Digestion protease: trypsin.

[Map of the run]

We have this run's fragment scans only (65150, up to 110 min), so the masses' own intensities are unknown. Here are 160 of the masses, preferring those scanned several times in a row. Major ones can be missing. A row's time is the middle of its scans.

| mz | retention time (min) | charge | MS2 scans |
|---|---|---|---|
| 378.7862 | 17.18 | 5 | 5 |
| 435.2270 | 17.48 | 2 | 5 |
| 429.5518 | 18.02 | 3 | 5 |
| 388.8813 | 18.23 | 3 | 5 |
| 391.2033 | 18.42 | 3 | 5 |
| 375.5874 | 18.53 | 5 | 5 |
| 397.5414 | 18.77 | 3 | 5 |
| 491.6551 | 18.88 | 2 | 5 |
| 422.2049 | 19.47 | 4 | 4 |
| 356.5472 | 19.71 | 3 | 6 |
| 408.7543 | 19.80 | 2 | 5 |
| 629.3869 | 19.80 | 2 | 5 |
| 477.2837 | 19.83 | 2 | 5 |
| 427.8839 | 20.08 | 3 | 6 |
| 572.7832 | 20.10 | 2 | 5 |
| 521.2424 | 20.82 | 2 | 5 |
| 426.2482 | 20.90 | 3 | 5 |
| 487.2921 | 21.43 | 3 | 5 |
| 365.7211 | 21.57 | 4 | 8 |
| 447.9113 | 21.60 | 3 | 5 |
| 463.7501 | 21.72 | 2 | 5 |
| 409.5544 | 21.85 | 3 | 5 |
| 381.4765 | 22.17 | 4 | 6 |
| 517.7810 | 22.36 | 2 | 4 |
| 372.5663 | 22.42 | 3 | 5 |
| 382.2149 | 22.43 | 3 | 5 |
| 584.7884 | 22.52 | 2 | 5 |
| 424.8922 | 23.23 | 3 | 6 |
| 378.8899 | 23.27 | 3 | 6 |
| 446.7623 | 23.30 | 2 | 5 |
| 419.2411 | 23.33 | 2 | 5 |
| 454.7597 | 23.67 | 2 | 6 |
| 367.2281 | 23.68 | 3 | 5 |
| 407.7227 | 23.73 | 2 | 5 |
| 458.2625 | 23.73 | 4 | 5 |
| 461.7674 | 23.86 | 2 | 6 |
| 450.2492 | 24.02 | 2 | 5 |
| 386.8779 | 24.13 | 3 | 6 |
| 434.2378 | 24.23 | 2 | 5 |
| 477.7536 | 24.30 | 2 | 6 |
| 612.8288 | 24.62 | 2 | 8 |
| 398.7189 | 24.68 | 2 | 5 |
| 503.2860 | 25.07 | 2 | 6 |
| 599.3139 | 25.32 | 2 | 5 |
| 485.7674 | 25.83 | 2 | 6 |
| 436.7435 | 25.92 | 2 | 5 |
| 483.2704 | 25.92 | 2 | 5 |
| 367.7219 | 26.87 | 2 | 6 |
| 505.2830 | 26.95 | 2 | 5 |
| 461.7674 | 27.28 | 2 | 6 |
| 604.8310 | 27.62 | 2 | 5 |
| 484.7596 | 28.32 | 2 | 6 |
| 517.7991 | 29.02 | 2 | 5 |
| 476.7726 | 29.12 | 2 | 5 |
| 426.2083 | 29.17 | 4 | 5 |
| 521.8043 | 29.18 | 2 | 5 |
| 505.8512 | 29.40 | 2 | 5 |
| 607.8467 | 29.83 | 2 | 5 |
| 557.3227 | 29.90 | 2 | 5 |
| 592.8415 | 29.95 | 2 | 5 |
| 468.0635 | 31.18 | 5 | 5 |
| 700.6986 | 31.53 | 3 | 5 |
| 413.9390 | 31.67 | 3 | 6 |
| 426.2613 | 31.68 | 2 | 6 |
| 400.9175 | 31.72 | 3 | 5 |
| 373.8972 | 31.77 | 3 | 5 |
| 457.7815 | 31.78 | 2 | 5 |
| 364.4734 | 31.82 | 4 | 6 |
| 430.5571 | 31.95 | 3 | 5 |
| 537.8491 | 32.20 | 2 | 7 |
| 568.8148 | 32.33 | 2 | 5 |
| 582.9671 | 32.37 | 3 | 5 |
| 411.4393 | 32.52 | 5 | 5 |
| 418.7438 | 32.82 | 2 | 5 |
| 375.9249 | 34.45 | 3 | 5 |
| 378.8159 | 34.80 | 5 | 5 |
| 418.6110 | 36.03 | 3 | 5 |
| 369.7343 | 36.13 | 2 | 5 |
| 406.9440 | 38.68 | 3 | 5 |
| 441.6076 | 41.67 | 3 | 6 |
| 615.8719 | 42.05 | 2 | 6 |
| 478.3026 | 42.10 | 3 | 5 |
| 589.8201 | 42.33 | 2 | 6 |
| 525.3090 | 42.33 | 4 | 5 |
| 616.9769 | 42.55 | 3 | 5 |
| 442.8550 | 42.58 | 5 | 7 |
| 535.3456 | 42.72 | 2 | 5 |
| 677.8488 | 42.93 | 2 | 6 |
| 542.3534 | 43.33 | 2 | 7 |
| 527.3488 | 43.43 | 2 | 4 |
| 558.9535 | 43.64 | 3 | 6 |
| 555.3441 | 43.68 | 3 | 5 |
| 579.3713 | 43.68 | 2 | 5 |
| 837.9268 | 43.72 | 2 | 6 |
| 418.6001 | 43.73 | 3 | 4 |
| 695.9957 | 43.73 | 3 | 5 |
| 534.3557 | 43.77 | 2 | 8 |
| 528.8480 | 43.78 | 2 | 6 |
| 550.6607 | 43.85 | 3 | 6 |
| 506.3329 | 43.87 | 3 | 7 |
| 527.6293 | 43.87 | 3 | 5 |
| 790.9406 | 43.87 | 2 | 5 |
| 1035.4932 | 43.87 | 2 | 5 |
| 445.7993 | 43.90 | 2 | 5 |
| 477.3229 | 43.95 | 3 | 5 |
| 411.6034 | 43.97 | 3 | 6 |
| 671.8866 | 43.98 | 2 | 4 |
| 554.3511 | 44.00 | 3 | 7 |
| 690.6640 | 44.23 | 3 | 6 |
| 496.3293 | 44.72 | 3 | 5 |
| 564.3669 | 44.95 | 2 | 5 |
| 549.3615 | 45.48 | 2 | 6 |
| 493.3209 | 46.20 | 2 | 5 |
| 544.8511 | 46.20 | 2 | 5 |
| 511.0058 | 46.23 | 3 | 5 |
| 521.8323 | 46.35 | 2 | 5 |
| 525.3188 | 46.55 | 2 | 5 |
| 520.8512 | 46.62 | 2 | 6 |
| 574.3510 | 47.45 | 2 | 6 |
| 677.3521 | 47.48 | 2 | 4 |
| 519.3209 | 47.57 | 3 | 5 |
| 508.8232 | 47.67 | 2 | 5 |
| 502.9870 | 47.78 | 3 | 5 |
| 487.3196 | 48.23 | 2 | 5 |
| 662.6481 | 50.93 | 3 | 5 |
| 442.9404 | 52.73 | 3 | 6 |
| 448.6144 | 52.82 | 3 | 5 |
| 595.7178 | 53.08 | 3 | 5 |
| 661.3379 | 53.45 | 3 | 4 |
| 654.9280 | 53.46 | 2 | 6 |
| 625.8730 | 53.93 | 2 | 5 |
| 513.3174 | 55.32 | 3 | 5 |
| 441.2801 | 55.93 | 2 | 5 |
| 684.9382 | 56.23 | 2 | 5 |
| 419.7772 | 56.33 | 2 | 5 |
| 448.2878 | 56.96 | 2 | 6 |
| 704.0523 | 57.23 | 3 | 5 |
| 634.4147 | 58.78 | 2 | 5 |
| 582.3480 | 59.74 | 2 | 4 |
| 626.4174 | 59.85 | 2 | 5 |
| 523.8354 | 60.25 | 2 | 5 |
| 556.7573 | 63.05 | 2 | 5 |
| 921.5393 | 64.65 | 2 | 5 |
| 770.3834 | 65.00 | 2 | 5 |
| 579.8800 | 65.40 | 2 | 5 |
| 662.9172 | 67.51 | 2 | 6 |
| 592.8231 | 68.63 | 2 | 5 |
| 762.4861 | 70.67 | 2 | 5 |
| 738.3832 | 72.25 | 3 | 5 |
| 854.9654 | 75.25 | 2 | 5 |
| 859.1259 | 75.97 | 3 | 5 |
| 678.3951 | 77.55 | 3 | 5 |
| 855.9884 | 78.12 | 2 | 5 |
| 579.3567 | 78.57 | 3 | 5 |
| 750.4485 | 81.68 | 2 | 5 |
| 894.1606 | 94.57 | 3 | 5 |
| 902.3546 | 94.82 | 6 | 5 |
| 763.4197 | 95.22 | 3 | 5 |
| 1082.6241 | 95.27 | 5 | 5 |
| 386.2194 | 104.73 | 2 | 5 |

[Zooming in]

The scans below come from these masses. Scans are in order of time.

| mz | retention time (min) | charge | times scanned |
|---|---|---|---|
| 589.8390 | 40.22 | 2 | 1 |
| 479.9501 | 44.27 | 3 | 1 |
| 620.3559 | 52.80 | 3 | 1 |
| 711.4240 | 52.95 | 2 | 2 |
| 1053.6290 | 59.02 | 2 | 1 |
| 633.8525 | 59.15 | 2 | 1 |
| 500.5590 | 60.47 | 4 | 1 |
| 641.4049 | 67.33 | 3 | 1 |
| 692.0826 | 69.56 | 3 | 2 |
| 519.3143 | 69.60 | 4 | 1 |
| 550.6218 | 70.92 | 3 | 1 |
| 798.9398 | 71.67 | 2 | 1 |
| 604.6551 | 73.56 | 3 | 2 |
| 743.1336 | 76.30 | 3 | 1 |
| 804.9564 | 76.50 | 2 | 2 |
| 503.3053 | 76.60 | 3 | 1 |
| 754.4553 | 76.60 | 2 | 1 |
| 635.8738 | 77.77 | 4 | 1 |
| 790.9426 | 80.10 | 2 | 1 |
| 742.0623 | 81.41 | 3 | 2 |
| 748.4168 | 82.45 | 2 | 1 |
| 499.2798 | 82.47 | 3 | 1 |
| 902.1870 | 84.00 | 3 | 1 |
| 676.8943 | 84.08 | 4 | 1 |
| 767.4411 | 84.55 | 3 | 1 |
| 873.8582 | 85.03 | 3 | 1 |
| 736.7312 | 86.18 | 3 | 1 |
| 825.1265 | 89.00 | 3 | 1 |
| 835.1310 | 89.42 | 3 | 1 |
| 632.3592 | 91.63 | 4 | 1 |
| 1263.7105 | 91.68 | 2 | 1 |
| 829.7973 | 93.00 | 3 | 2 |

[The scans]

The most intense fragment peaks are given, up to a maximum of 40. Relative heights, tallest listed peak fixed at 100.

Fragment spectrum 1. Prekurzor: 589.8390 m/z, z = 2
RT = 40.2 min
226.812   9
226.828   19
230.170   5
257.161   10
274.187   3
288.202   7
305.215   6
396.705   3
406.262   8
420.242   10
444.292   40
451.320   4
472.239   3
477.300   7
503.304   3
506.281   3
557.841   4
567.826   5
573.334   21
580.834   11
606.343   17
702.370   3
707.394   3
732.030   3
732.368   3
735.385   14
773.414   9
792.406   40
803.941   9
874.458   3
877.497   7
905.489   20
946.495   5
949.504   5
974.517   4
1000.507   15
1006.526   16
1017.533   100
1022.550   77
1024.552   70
Candidate: (+304.21)-TAEEGIVR
Est. probability: 99%
Also possible: none found
Fragment annotation:
792.406	b5
444.292	y4
573.334	y5
905.489	b6
606.343	b3
735.385	b4
580.834	p-H2O++
257.161	y2-NH3
773.414	y7
406.262	b1
477.300	b2
877.497	a6
305.215	tag ion
702.370	y6
274.187	y2

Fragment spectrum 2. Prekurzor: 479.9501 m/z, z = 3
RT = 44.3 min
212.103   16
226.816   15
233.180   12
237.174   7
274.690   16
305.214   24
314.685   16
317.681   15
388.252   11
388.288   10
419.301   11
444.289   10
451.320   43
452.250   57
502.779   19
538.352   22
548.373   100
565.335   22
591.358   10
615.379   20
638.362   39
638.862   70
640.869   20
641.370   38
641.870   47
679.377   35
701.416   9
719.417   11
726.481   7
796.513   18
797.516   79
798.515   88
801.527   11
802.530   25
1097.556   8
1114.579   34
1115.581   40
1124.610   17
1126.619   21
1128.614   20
Candidate: (+304.21)-M(+15.99)INPNPK(+304.21)
Est. probability: 98%
Also possible: none found
Fragment annotation:
548.373	y2
452.250	b1
451.320	y1
679.377	b3
305.214	tag ion
565.335	b2
615.379	b3-CH4SO
274.690	y2++

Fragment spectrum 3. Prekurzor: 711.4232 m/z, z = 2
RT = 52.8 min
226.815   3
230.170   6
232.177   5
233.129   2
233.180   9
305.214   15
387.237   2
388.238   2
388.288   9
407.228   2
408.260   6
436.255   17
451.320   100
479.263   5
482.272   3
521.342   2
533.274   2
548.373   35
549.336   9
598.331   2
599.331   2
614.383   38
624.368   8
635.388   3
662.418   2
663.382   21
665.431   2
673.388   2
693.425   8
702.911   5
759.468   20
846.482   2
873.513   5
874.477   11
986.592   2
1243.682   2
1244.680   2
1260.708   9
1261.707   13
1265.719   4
Relative to scan 2, the neutral mass is about 16.00 Da lighter. The peaks in common include scan 2's y1 and y2. Shifted by that mass: that scan's b1 to 436.255, b2 to 549.336, b3 to 663.382.
Candidate: (+304.21)-MINPNPK(+304.21)
Est. probability: 99%
Also possible: none found
Fragment annotation:
451.320	y1
548.373	y2
663.382	b3
759.468	y4
436.255	b1
305.214	tag ion
874.477	b5
549.336	b2
408.260	a1
873.513	y5
702.911	p-NH3++
635.388	a3
662.418	y3
986.592	y6
846.482	a5
521.342	a2

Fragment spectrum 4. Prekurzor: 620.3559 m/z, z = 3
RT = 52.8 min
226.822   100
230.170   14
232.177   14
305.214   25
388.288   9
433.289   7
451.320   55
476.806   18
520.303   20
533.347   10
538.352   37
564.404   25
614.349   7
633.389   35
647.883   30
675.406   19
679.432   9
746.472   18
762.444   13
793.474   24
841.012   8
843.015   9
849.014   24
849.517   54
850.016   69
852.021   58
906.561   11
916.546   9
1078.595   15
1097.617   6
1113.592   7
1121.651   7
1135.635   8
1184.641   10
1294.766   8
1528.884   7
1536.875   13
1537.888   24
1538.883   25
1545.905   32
Candidate: (+304.21)-SQLITSYSHSK(+304.21)
Est. probability: 99%
Also possible: none found
Fragment annotation:
451.320	y1
538.352	y2
633.389	b3
305.214	tag ion
520.303	b2
675.406	y3
746.472	b4
762.444	y4
1184.641	b8
916.546	b6-H2O
614.349	p-H2O+++
1113.592	y7
1097.617	b7
Likely also present: (+304.21)-K(+304.21)QSINDLK(+304.21)/3 at m/z 620.06, with y2 564.404, y3 679.432, y4 793.474, y5 906.561, y7 1121.651, b6 1294.766

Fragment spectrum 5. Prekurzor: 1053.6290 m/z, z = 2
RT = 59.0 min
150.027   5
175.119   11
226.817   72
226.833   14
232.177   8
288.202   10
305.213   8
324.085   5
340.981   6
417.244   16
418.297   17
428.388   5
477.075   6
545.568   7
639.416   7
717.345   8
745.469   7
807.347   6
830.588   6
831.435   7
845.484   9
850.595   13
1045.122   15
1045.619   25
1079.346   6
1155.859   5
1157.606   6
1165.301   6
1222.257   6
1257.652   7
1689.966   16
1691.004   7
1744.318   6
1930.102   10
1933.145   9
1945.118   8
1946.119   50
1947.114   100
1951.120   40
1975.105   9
Candidate: (+304.21)-LK(+304.21)VQAQIQGDEIR
Est. probability: 99%
Also possible: none found
Fragment annotation:
1045.619	p-NH3++ isotope
418.297	b1
417.244	y3
1045.122	p-NH3++
850.595	b2
175.119	y1
288.202	y2
305.213	tag ion
717.345	y6

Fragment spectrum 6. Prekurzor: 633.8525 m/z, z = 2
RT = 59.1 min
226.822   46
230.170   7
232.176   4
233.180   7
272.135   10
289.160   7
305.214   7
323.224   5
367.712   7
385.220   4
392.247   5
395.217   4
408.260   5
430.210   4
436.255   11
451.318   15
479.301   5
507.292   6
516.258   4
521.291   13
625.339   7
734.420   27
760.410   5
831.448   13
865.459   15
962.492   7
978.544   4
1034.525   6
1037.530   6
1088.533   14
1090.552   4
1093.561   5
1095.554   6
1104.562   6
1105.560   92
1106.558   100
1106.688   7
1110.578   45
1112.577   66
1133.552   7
Candidate: (+304.21)-MAQVMLNR
Est. probability: 99%
Also possible: none found
Fragment annotation:
734.420	b4
865.459	b5
831.448	y7
436.255	b1
272.135	y2-NH3
305.214	tag ion
625.339	p-NH3++
289.160	y2
507.292	b2
408.260	a1
479.301	a2
760.410	y6
516.258	y4-NH3
385.220	y3-NH3
978.544	b6

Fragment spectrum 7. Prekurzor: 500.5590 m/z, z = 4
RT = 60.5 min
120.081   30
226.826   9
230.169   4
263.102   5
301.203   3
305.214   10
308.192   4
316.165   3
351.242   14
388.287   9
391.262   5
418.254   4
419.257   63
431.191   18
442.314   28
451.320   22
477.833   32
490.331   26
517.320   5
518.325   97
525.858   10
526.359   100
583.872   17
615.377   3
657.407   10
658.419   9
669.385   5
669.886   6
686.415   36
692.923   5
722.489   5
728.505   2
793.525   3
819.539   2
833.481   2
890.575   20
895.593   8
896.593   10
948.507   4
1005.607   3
Candidate: (+304.21)-NVPAFDPAK(+304.21)K(+304.21)
Est. probability: 99%
Also possible: none found
Fragment annotation:
526.359	y4++
518.325	b2
419.257	b1
686.415	b4
477.833	y3++
120.081	immonium F
442.314	y2++
490.331	a2
451.320	y1
431.191	PAFD internal
583.872	y5++
351.242	y4+++
657.407	y6++
305.214	tag ion
658.419	a4
692.923	y7++
391.262	a1
263.102	FD internal
669.385	b4-NH3
948.507	b6
615.377	b3
316.165	PAF internal
833.481	b5

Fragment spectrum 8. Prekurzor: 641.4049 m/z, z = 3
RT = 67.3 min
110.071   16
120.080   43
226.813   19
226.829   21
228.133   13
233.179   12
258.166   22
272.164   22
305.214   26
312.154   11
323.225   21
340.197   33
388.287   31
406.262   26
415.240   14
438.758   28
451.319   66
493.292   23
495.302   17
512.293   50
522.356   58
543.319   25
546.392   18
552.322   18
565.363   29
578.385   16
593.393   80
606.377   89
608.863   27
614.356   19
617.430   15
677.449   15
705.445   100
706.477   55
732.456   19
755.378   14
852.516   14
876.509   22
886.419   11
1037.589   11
Candidate: K(+304.21)LADSGLNIIAAK(+304.21)
Est. probability: 90%
Also possible: (+304.21)-KLADSGLNIIAAK(+304.21) (confidence 5%)
These differ only in where the modification sits.
Fragment annotation (top candidate):
593.393	y3
451.319	y1
522.356	y2
706.477	y4
438.758	b6++
608.863	b9++
305.214	tag ion
543.319	b8-H2O++
876.509	b6
732.456	b4
546.392	b2
552.322	b8++
495.302	b7++
617.430	b3

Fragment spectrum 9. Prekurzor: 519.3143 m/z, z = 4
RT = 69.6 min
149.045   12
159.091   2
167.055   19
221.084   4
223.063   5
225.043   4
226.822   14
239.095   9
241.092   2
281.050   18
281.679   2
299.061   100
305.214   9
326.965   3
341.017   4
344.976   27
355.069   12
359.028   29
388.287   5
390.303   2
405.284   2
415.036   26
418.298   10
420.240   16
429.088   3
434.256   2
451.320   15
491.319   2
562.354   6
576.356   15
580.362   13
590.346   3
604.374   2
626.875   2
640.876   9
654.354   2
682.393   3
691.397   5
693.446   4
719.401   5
Candidate: (+304.21)-LWDK(+304.21)ETLEK(+304.21)
Est. probability: 99%
Also possible: none found
Fragment annotation:
576.356	b4++
451.320	y1
580.362	y2
418.298	b1
640.876	b5++
305.214	tag ion
562.354	y2-H2O
719.401	b3
691.397	b6++
693.446	y3
682.393	b6-H2O++
281.679	y2-H2O++
604.374	b2
159.091	immonium W
390.303	a1

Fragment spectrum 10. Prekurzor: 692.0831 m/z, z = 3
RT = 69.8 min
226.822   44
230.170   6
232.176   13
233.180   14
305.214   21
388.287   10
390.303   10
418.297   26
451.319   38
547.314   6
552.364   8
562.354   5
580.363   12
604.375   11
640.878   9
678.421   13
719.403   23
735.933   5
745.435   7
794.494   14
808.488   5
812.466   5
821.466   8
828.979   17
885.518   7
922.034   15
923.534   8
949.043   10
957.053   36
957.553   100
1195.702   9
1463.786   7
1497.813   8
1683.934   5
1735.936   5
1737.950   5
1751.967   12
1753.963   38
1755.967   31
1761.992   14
The same neutral mass as scan 9, in a different charge state and at about the same time. The peaks in common include that scan's b1, b2, b3, b5++, y1 and y2.
Candidate: (+304.21)-LWDK(+304.21)ETLEK(+304.21)
Est. probability: 99%
Also possible: none found
Fragment annotation:
451.319	y1
418.297	b1
719.403	b3
305.214	tag ion
828.979	y8++
794.494	y4
678.421	y6++
580.363	y2
604.375	b2
390.303	a1
640.878	b5++
923.534	y5
812.466	b8++
735.933	y7++
562.354	y2-H2O

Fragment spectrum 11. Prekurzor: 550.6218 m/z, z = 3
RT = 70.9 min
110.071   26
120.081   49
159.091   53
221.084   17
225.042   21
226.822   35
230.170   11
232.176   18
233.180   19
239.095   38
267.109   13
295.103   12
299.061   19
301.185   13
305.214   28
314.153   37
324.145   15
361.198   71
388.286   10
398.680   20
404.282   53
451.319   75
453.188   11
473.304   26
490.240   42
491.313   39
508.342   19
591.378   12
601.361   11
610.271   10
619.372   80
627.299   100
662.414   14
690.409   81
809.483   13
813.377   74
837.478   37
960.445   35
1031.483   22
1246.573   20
Candidate: (+304.21)-VSQAFWHEWR
Est. probability: 99%
Also possible: none found
Fragment annotation:
627.299	y4
690.409	b4
619.372	b3
813.377	y5
361.198	y2
159.091	immonium W
404.282	b1
120.081	immonium F
490.240	y3
491.313	b2
314.153	y4++
837.478	b5
960.445	y6
305.214	tag ion
110.071	immonium H
473.304	b2-H2O
1031.483	y7
398.680	y5-NH3++
1246.573	y9
324.145	WH internal
662.414	a4
267.109	HE internal
809.483	a5
591.378	a3
601.361	b3-H2O
453.188	WHE internal
610.271	y4-NH3

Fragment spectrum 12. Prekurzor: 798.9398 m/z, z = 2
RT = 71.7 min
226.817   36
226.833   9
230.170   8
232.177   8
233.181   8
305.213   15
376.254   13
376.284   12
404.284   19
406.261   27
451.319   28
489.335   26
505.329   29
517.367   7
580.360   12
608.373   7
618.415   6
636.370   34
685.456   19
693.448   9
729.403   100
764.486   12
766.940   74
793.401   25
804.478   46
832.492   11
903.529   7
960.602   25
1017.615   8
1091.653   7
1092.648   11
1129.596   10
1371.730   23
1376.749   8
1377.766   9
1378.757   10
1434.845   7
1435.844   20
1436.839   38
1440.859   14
Candidate: (+304.21)-VLTADPAM(+15.99)GVFR
Est. probability: 90%
Also possible: none found
Fragment annotation:
729.403	y7-CH4SO
766.940	p-CH4SO++
804.478	b5
793.401	y7
404.284	b1
305.213	tag ion
376.284	a1
1129.596	y11-CH4SO
517.367	b2
618.415	b3
Likely also present: (+304.21)-TVMPVALEK(+304.21)/2 at m/z 798.49, with y1 451.319, b2 505.329, y2 580.360, b3 636.370, y3 693.448, y4 764.486, b5 832.492, b6 903.529, y6 960.602

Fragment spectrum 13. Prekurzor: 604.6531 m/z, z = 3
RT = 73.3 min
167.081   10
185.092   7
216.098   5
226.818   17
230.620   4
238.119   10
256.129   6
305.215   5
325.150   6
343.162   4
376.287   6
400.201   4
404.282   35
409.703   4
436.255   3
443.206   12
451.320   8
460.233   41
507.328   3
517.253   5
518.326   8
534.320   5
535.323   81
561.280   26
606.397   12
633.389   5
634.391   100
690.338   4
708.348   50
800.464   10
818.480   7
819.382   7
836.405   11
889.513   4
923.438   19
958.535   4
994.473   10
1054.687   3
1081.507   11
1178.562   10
Candidate: (+304.21)-VMVPSASQFTPMGR
Est. probability: 99%
Also possible: none found
Fragment annotation:
634.391	b3
535.323	b2
708.348	y6
460.233	y4
404.282	b1
561.280	y5
923.438	y8
606.397	a3
443.206	y4-NH3
1081.507	y10
836.405	y7
238.119	PSA-H2O internal
1178.562	y11
800.464	b5-H2O
167.081	PS-H2O internal
994.473	y9
819.382	y7-NH3
818.480	b5
185.092	PS internal
256.129	PSA internal
376.287	a1
305.215	tag ion
216.098	SQ internal
230.620	y4++
690.338	y6-H2O
343.162	PSAS internal
409.703	y7-H2O++
958.535	b7-H2O
889.513	b6
507.328	a2

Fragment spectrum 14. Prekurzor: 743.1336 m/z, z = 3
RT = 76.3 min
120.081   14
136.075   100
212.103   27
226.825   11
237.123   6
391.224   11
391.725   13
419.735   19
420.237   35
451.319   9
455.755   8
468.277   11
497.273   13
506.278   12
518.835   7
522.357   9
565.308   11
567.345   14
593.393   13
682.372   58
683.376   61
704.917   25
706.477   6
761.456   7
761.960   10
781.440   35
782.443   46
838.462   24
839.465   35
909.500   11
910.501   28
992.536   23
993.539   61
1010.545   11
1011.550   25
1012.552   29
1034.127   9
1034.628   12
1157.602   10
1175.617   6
Relative to scan 8, the neutral mass is about 305.19 Da heavier. The peaks in common include scan 8's y1, y2, y3 and y4. Shifted by that mass, divided by the ion's charge: that scan's b8++ to 704.917, b9++ to 761.456.
Candidate: (+304.21)-K(+304.21)LADSGLN(+0.98)IIAAK(+304.21)
Est. probability: 75%
Also possible: none found
Fragment annotation:
704.917	b8++
593.393	y3
761.960	b9++ isotope
451.319	y1
522.357	y2
761.456	b9++
518.835	b4++
706.477	y4

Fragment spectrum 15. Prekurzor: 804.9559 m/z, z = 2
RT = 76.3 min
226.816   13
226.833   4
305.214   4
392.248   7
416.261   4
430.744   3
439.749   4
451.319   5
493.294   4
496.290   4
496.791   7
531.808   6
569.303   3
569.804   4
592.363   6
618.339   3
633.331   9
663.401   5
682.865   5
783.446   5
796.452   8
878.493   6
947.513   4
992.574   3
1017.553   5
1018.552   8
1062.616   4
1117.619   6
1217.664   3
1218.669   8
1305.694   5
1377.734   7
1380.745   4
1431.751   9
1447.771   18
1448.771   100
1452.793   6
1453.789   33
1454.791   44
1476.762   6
Candidate: (+304.21)-STVATNLAMALGR
Est. probability: 90%
Also possible: none found
Fragment annotation:
796.452	p-NH3++
392.248	b1
878.493	b6
592.363	b3
1017.553	y10
663.401	b4
1062.616	b8
305.214	tag ion
493.294	b2
416.261	y4
618.339	y6
1217.664	y12

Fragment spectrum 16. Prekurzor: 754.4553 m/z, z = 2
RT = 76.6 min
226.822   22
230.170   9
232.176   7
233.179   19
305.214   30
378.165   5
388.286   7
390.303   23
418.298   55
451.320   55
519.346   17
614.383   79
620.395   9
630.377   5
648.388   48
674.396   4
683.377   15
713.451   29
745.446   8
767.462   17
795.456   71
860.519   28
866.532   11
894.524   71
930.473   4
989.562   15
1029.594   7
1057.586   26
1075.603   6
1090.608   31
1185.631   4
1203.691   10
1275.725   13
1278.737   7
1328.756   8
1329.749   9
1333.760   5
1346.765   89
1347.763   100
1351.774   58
Candidate: (+304.21)-LTEFVYK(+304.21)
Est. probability: 99%
Also possible: none found
Fragment annotation:
614.383	y2
894.524	b5
795.456	b4
418.298	b1
451.320	y1
648.388	b3
1090.608	y6
305.214	tag ion
713.451	y3
860.519	y4
1057.586	b6
390.303	a1
767.462	a4
519.346	b2
989.562	y5
866.532	a5
620.395	a3
745.446	p-H2O++
1029.594	a6
630.377	b3-H2O
378.165	TEF internal

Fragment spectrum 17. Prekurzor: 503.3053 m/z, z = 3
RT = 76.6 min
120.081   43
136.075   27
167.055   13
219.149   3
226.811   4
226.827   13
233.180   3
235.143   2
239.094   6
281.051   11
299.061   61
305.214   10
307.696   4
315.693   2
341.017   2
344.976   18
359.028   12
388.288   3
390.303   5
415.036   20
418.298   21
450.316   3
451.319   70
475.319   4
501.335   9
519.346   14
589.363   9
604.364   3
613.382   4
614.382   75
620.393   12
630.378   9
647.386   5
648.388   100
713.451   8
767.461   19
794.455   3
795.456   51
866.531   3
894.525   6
The same neutral mass as scan 16, at another charge and at about the same time. Shared peaks include scan 16's b1, b2, b3, b4, b5, y1, y2 and y3.
Candidate: (+304.21)-LTEFVYK(+304.21)
Est. probability: 99%
Also possible: none found
Fragment annotation:
648.388	b3
614.382	y2
451.319	y1
795.456	b4
120.081	immonium F
136.075	immonium Y
418.298	b1
767.461	a4
519.346	b2
620.393	a3
305.214	tag ion
501.335	b2-H2O
630.378	b3-H2O
713.451	y3
894.525	b5
390.303	a1
307.696	y2++
866.531	a5

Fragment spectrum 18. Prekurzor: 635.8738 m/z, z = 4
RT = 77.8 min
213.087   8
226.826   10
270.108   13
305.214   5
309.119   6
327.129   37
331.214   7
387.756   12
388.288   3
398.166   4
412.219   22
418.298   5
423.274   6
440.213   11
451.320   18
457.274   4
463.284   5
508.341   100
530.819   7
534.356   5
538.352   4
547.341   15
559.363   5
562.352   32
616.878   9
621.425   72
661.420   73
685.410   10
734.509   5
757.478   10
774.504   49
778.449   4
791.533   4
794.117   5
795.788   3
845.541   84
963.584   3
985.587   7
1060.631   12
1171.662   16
Candidate: (+304.21)-IEPIVEWHDK(+304.21)FSK(+304.21)
Est. probability: 99%
Also possible: none found
Fragment annotation:
451.320	y1
1171.662	b7
547.341	b2
757.478	b4
616.878	y5++
985.587	b6
418.298	b1
305.214	tag ion
559.363	y4++
778.449	y7++
457.274	y6+++
538.352	y2

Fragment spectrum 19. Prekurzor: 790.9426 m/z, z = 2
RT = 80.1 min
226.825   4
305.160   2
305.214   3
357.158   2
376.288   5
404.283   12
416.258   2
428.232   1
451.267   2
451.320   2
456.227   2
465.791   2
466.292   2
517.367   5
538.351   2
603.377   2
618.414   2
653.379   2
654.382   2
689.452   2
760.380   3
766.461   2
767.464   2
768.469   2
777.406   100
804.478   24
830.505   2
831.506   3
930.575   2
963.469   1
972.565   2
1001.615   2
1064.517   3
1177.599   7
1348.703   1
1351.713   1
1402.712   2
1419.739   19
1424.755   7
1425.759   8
Relative to scan 12, this peptide measures about 15.99 Da lighter. Shared peaks include that scan's b1, b2, b3 and b5. Shifted by that mass: scan 12's y7 to 777.406.
Candidate: (+304.21)-VLTADPAMGVFR
Est. probability: 99%
Also possible: none found
Fragment annotation:
777.406	y7
804.478	b5
404.283	b1
1177.599	y11
517.367	b2
376.288	a1
1064.517	y10
760.380	y7-NH3
305.214	tag ion
618.414	b3
305.160	y2-NH3
972.565	b7
357.158	PAMG internal
689.452	b4
456.227	PAMGV internal
963.469	y9

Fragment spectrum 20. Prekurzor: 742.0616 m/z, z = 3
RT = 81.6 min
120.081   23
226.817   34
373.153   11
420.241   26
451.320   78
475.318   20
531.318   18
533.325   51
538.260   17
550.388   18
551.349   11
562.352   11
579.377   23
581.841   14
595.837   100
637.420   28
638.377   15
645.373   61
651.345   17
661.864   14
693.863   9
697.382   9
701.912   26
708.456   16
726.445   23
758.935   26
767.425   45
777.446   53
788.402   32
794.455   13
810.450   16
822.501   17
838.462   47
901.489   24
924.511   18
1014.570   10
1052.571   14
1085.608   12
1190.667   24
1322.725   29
Candidate: (+304.21)-GIYEAPGM(+15.99)ALLHIAYER
Est. probability: 99%
Also possible: none found
Fragment annotation:
838.462	b5
767.425	b4
788.402	y6
1322.725	y12-CH4SO
901.489	y7
475.318	b2
538.260	y4
651.345	y5
638.377	b3
661.864	y12-CH4SO++
1085.608	y9
373.153	APGM(+15.99) internal
1014.570	y8
693.863	y12++

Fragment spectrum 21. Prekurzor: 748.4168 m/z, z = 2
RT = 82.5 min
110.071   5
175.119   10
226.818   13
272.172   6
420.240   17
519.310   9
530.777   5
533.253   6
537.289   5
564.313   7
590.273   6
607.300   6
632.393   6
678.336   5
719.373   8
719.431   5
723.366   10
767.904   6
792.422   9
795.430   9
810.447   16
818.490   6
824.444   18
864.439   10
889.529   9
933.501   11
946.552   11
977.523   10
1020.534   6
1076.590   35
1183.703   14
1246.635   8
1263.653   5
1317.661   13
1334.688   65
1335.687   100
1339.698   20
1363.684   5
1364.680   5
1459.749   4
Candidate: (+304.21)-DVLSVAGPFMR
Est. probability: 99%
Also possible: none found
Fragment annotation:
1076.590	y10
420.240	b1
946.552	b7
977.523	y9
864.439	y8
175.119	y1
519.310	b2
889.529	b6
818.490	b5
533.253	y4-NH3
590.273	y5-NH3
632.393	b3
607.300	y5
678.336	y6
719.431	b4
Likely also present: (+304.21)-GAMLDVFNREPLPPESPLWQHPR/4 at m/z 748.40, with y2 272.172, y4 537.289, b3 564.313, y5 723.366, b5 792.422, y7 933.501, y8 1020.534, y10 1246.635

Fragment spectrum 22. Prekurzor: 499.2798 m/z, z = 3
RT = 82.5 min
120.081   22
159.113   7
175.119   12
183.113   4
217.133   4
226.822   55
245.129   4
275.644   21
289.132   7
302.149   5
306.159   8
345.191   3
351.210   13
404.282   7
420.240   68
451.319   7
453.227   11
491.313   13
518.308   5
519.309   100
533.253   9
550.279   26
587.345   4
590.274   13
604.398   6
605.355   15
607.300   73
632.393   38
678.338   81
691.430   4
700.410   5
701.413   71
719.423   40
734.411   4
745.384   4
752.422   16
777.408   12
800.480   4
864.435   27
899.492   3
Same neutral mass as scan 21, at another charge and at about the same time. Recurring here: scan 21's b1, b2, b3, b4, y1, y5, y6 and y8.
Candidate: (+304.21)-DVLSVAGPFMR
Est. probability: 99%
Also possible: none found
Fragment annotation:
519.309	b2
678.338	y6
607.300	y5
701.413	b4-H2O
420.240	b1
719.423	b4
632.393	b3
864.435	y8
550.279	y4
120.081	immonium F
275.644	y4++
590.274	y5-NH3
491.313	a2
777.408	y7
175.119	y1
453.227	y3
533.253	y4-NH3
306.159	y2
289.132	y2-NH3
604.398	a3
302.149	GPF internal
691.430	a4
217.133	PF-CO internal
800.480	b5-H2O
245.129	PF internal

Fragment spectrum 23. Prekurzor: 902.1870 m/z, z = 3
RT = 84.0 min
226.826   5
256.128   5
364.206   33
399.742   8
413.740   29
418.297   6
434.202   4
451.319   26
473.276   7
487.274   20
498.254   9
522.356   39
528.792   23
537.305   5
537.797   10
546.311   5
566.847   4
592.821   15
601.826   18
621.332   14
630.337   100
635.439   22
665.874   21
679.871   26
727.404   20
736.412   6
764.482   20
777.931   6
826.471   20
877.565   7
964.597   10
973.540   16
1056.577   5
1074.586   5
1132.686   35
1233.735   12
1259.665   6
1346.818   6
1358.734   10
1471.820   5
Candidate: (+304.21)-LGHDVFTQGVITPASLEIAK(+304.21)
Est. probability: 99%
Also possible: none found
Fragment annotation:
630.337	b9++
522.356	y2
1132.686	y8
364.206	b4++
413.740	b5++
679.871	b10++
451.319	y1
528.792	b7-H2O++
635.439	y3
826.471	b5
727.404	b4
764.482	y4
487.274	b6++
601.826	b8++
973.540	b6
592.821	b8-H2O++
621.332	b9-H2O++
1233.735	y9
964.597	y6
537.797	b7++
1358.734	b10
498.254	PASLE internal
877.565	y5
736.412	b11++
1346.818	y10
418.297	b1
1259.665	b9
777.931	b12-H2O++
1471.820	b11
1074.586	b7
1056.577	b7-H2O
256.128	PAS internal
566.847	y8++
434.202	FTQG internal

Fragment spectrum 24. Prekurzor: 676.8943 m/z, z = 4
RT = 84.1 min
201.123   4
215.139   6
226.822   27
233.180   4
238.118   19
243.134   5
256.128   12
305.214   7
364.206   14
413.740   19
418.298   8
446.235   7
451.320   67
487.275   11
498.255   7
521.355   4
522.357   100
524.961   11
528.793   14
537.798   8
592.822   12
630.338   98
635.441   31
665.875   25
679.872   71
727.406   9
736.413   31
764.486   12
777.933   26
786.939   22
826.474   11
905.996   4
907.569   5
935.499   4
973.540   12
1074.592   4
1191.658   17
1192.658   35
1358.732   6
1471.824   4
The same neutral mass as scan 23, at another charge and at about the same time. Shared peaks include scan 23's b10, b10++, b11, b11++, y1, y2, y3 and y4.
Candidate: (+304.21)-LGHDVFTQGVITPASLEIAK(+304.21)
Est. probability: 99%
Also possible: none found
Fragment annotation:
522.357	y2
630.338	b9++
679.872	b10++
451.320	y1
635.441	y3
736.413	b11++
777.933	b12-H2O++
786.939	b12++
238.118	PAS-H2O internal
413.740	b5++
364.206	b4++
528.793	b7-H2O++
592.822	b8-H2O++
764.486	y4
973.540	b6
256.128	PAS internal
487.275	b6++
826.474	b5
727.406	b4
418.298	b1
537.798	b7++
305.214	tag ion
498.255	PASLE internal
215.139	IT internal
1358.732	b10
243.134	LE internal
1074.592	b7
201.123	SL internal
1471.824	b11

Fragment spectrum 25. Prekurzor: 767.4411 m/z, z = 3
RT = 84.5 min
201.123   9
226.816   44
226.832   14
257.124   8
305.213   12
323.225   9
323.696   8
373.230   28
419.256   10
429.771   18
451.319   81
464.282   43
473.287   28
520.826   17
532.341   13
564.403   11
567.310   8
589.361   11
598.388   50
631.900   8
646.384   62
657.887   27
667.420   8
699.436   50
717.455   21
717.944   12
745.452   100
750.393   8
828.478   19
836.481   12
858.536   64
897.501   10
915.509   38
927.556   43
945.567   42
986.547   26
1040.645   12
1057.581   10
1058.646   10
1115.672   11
Candidate: (+304.21)-NIGGVISIGQAASETFK(+304.21)
Est. probability: 99%
Also possible: none found
Fragment annotation:
745.452	b5
451.319	y1
858.536	b6
646.384	b4
699.436	y3
598.388	y2
927.556	b7-H2O
945.567	b7
915.509	y5
986.547	y6
717.455	a5
828.478	y4
532.341	b2
1040.645	b8-H2O
305.213	tag ion
1115.672	b9
589.361	b3
419.256	b1
1057.581	y7
897.501	y5-H2O
1058.646	b8
201.123	IS internal
257.124	GQA internal

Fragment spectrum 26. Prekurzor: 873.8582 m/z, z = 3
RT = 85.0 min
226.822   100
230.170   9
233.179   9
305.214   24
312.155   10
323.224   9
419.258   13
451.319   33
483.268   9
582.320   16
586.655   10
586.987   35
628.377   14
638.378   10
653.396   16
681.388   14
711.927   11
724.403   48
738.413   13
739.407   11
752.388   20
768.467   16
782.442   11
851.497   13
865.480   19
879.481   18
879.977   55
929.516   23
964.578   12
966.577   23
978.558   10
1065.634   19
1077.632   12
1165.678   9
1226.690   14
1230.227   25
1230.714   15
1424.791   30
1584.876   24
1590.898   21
Candidate: (+304.21)-AGFGDLIVVTTVEK(+304.21)EK(+304.21) via the M+1 peak
Est. probability: 90%
Also possible: none found
Fragment annotation:
451.319	y1
305.214	tag ion
752.388	b5
865.480	b6
1077.632	b8
978.558	b7

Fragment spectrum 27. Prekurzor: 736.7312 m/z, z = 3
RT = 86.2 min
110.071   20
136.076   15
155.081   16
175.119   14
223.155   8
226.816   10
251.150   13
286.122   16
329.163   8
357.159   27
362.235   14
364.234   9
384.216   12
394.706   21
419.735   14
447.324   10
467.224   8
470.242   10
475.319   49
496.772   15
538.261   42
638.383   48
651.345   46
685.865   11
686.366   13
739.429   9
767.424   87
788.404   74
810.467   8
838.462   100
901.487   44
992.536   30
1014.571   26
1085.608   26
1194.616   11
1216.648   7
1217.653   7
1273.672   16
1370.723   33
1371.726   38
Compared with scan 20, this peptide measures about 15.99 Da lighter. Shared peaks include scan 20's b4, b5, y4, y5, y6, y7, y8 and y9. Shifted by that mass, divided by the ion's charge: scan 20's y12++ to 685.865.
Candidate: (+304.21)-GIYEAPGMALLHIAYER
Est. probability: 99%
Also possible: none found
Fragment annotation:
838.462	b5
767.424	b4
788.404	y6
475.319	b2
638.383	b3
651.345	y5
901.487	y7
538.261	y4
1371.726	y12 isotope
1370.723	y12
992.536	b7
357.159	APGM internal
1085.608	y9
1014.571	y8
394.706	y6++
110.071	immonium H
1273.672	y11
286.122	PGM internal
155.081	PG internal
136.076	immonium Y
362.235	b1
175.119	y1
251.150	LH internal
686.366	y12++ isotope
1194.616	b9
685.865	y12++
447.324	a2
470.242	PGMAL internal
739.429	a4
364.234	LLH internal
467.224	y3
223.155	LH-CO internal
810.467	a5
1217.653	y10 isotope
1216.648	y10

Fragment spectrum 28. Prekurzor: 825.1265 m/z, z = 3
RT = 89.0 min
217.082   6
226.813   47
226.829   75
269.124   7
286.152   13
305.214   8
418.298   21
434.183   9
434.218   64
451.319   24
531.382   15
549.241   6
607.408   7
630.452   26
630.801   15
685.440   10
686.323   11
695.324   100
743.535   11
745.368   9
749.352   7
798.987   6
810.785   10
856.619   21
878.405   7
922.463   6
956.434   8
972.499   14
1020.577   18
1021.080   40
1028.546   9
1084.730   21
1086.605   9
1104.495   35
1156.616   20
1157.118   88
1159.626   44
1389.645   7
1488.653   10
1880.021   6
Candidate: (+304.21)-LIVLLIDERPEEVTDMQR
Est. probability: 99%
Also possible: none found
Fragment annotation:
695.324	y11++
434.218	y3
1021.080	b15++ isotope
1104.495	y9
630.452	b3
418.298	b1
1084.730	b7
856.619	b5
1020.577	b15++
630.801	y10++
531.382	b2
286.152	y2-NH3
743.535	b4
686.323	y11-H2O++
685.440	b9++
1028.546	y17++
305.214	tag ion
1389.645	y11
749.352	y6
878.405	y7
922.463	y15++
549.241	y4
217.082	TD internal

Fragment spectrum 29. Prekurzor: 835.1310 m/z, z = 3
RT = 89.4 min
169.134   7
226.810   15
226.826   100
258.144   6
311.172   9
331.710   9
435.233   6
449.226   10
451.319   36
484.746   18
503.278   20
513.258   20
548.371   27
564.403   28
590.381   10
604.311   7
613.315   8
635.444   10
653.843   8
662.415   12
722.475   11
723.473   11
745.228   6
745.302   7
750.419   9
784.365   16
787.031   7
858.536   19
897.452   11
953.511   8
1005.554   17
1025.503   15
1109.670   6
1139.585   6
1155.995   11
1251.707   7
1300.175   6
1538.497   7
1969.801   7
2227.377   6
Candidate: (+304.21)-TM(+15.99)ACGIAGLSVAADSLSAIK(+304.21)
Est. probability: 90%
Also possible: none found
Fragment annotation:
451.319	y1
564.403	y2
784.365	b5
1025.503	b8
722.475	y4
897.452	b6
635.444	y3
258.144	GLS internal

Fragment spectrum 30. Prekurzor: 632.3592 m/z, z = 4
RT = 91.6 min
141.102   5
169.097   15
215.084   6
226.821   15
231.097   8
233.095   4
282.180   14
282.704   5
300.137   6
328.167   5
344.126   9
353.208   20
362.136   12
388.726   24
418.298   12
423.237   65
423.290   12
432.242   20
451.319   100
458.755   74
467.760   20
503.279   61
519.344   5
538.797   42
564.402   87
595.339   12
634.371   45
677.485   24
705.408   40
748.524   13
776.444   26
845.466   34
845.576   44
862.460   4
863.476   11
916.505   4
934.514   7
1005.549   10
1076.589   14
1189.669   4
Candidate: (+304.21)-ITDAASAAALMTEMPAIIK(+304.21)
Est. probability: 99%
Also possible: none found
Fragment annotation:
451.319	y1
564.402	y2
634.371	b3
845.576	y5
705.408	b4
845.466	b6-H2O
776.444	b5
677.485	y3
169.097	PA internal
1076.589	b9
282.180	PAI internal
748.524	y4
595.339	y8-NH3++
362.136	MTE internal
418.298	b1
423.290	y5++
863.476	b6
1005.549	b8
344.126	MTE-H2O internal
231.097	TE internal
934.514	b7
300.137	MPA internal
215.084	MT-H2O internal
282.704	y2++
141.102	PA-CO internal
519.344	b2
1189.669	b10
233.095	MT internal
916.505	b7-H2O

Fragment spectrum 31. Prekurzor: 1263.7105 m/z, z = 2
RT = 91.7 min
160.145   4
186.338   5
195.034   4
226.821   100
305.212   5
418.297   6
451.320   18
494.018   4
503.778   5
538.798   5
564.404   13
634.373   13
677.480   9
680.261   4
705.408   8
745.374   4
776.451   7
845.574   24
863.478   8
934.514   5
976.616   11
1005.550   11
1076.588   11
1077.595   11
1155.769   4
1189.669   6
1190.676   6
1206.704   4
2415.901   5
The same neutral mass as scan 30, in a different charge state and at about the same time. Recurring here: scan 30's b7, b8, b9, b10, y1, y2, y3 and y5.
Candidate: (+304.21)-ITDAASAAALMTEMPAIIK(+304.21)
Est. probability: 99%
Also possible: none found
Fragment annotation:
845.574	y5
451.320	y1
634.373	b3
564.404	y2
1005.550	b8
976.616	y6
1077.595	b9 isotope
1076.588	b9
677.480	y3
863.478	b6
705.408	b4
776.451	b5
1190.676	b10 isotope
418.297	b1
1189.669	b10
305.212	tag ion
934.514	b7
1206.704	y8

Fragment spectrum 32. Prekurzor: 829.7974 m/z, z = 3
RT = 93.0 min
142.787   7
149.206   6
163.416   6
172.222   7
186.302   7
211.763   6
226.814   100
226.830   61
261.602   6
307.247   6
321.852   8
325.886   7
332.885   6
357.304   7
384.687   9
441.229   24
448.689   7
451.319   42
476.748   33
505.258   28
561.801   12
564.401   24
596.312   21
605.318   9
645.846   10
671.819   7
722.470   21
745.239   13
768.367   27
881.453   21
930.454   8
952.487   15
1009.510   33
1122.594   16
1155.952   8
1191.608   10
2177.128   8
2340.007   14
Compared with scan 29, the neutral mass is about 16.00 Da lighter. Shared peaks include that scan's y1, y2 and y4. Shifted by that mass: that scan's b5 to 768.367, b6 to 881.453, b8 to 1009.510.
Candidate: (+304.21)-TMACGIAGLSVAADSLSAIK(+304.21)
Est. probability: 90%
Also possible: none found
Fragment annotation:
451.319	y1
1009.510	b8
768.367	b5
564.401	y2
881.453	b6
722.470	y4
1122.594	b9
952.487	b7
1191.608	b10-H2O

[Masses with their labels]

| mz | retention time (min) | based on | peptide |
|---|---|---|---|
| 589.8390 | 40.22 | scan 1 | (+304.21)-TAEEGIVR |
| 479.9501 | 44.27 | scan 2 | (+304.21)-M(+15.99)INPNPK(+304.21) |
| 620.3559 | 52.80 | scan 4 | (+304.21)-SQLITSYSHSK(+304.21) |
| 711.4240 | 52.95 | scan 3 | (+304.21)-MINPNPK(+304.21) |
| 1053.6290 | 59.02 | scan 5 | (+304.21)-LK(+304.21)VQAQIQGDEIR |
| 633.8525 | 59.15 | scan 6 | (+304.21)-MAQVMLNR |
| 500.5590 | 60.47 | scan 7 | (+304.21)-NVPAFDPAK(+304.21)K(+304.21) |
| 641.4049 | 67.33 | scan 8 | K(+304.21)LADSGLNIIAAK(+304.21) (site uncertain) |
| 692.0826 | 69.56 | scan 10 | (+304.21)-LWDK(+304.21)ETLEK(+304.21) |
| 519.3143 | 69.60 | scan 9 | (+304.21)-LWDK(+304.21)ETLEK(+304.21) |
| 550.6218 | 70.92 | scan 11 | (+304.21)-VSQAFWHEWR |
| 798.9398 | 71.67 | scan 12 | (+304.21)-VLTADPAM(+15.99)GVFR |
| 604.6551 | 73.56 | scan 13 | (+304.21)-VMVPSASQFTPMGR |
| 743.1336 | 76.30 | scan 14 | (+304.21)-K(+304.21)LADSGLN(+0.98)IIAAK(+304.21) (uncertain) |
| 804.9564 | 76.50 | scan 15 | (+304.21)-STVATNLAMALGR |
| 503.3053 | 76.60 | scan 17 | (+304.21)-LTEFVYK(+304.21) |
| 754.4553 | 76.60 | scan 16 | (+304.21)-LTEFVYK(+304.21) |
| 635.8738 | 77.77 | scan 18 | (+304.21)-IEPIVEWHDK(+304.21)FSK(+304.21) |
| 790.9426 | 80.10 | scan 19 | (+304.21)-VLTADPAMGVFR |
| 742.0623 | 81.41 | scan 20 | (+304.21)-GIYEAPGM(+15.99)ALLHIAYER |
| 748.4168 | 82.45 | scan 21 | (+304.21)-DVLSVAGPFMR |
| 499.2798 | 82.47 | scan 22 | (+304.21)-DVLSVAGPFMR |
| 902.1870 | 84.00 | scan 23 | (+304.21)-LGHDVFTQGVITPASLEIAK(+304.21) |
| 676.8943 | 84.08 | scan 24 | (+304.21)-LGHDVFTQGVITPASLEIAK(+304.21) |
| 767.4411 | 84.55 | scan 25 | (+304.21)-NIGGVISIGQAASETFK(+304.21) |
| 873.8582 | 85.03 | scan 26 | (+304.21)-AGFGDLIVVTTVEK(+304.21)EK(+304.21) via the M+1 peak |
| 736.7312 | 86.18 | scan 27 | (+304.21)-GIYEAPGMALLHIAYER |
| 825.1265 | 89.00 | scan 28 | (+304.21)-LIVLLIDERPEEVTDMQR |
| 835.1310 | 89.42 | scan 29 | (+304.21)-TM(+15.99)ACGIAGLSVAADSLSAIK(+304.21) |
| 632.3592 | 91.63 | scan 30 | (+304.21)-ITDAASAAALMTEMPAIIK(+304.21) |
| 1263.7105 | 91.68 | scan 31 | (+304.21)-ITDAASAAALMTEMPAIIK(+304.21) |
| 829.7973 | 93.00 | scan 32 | (+304.21)-TMACGIAGLSVAADSLSAIK(+304.21) |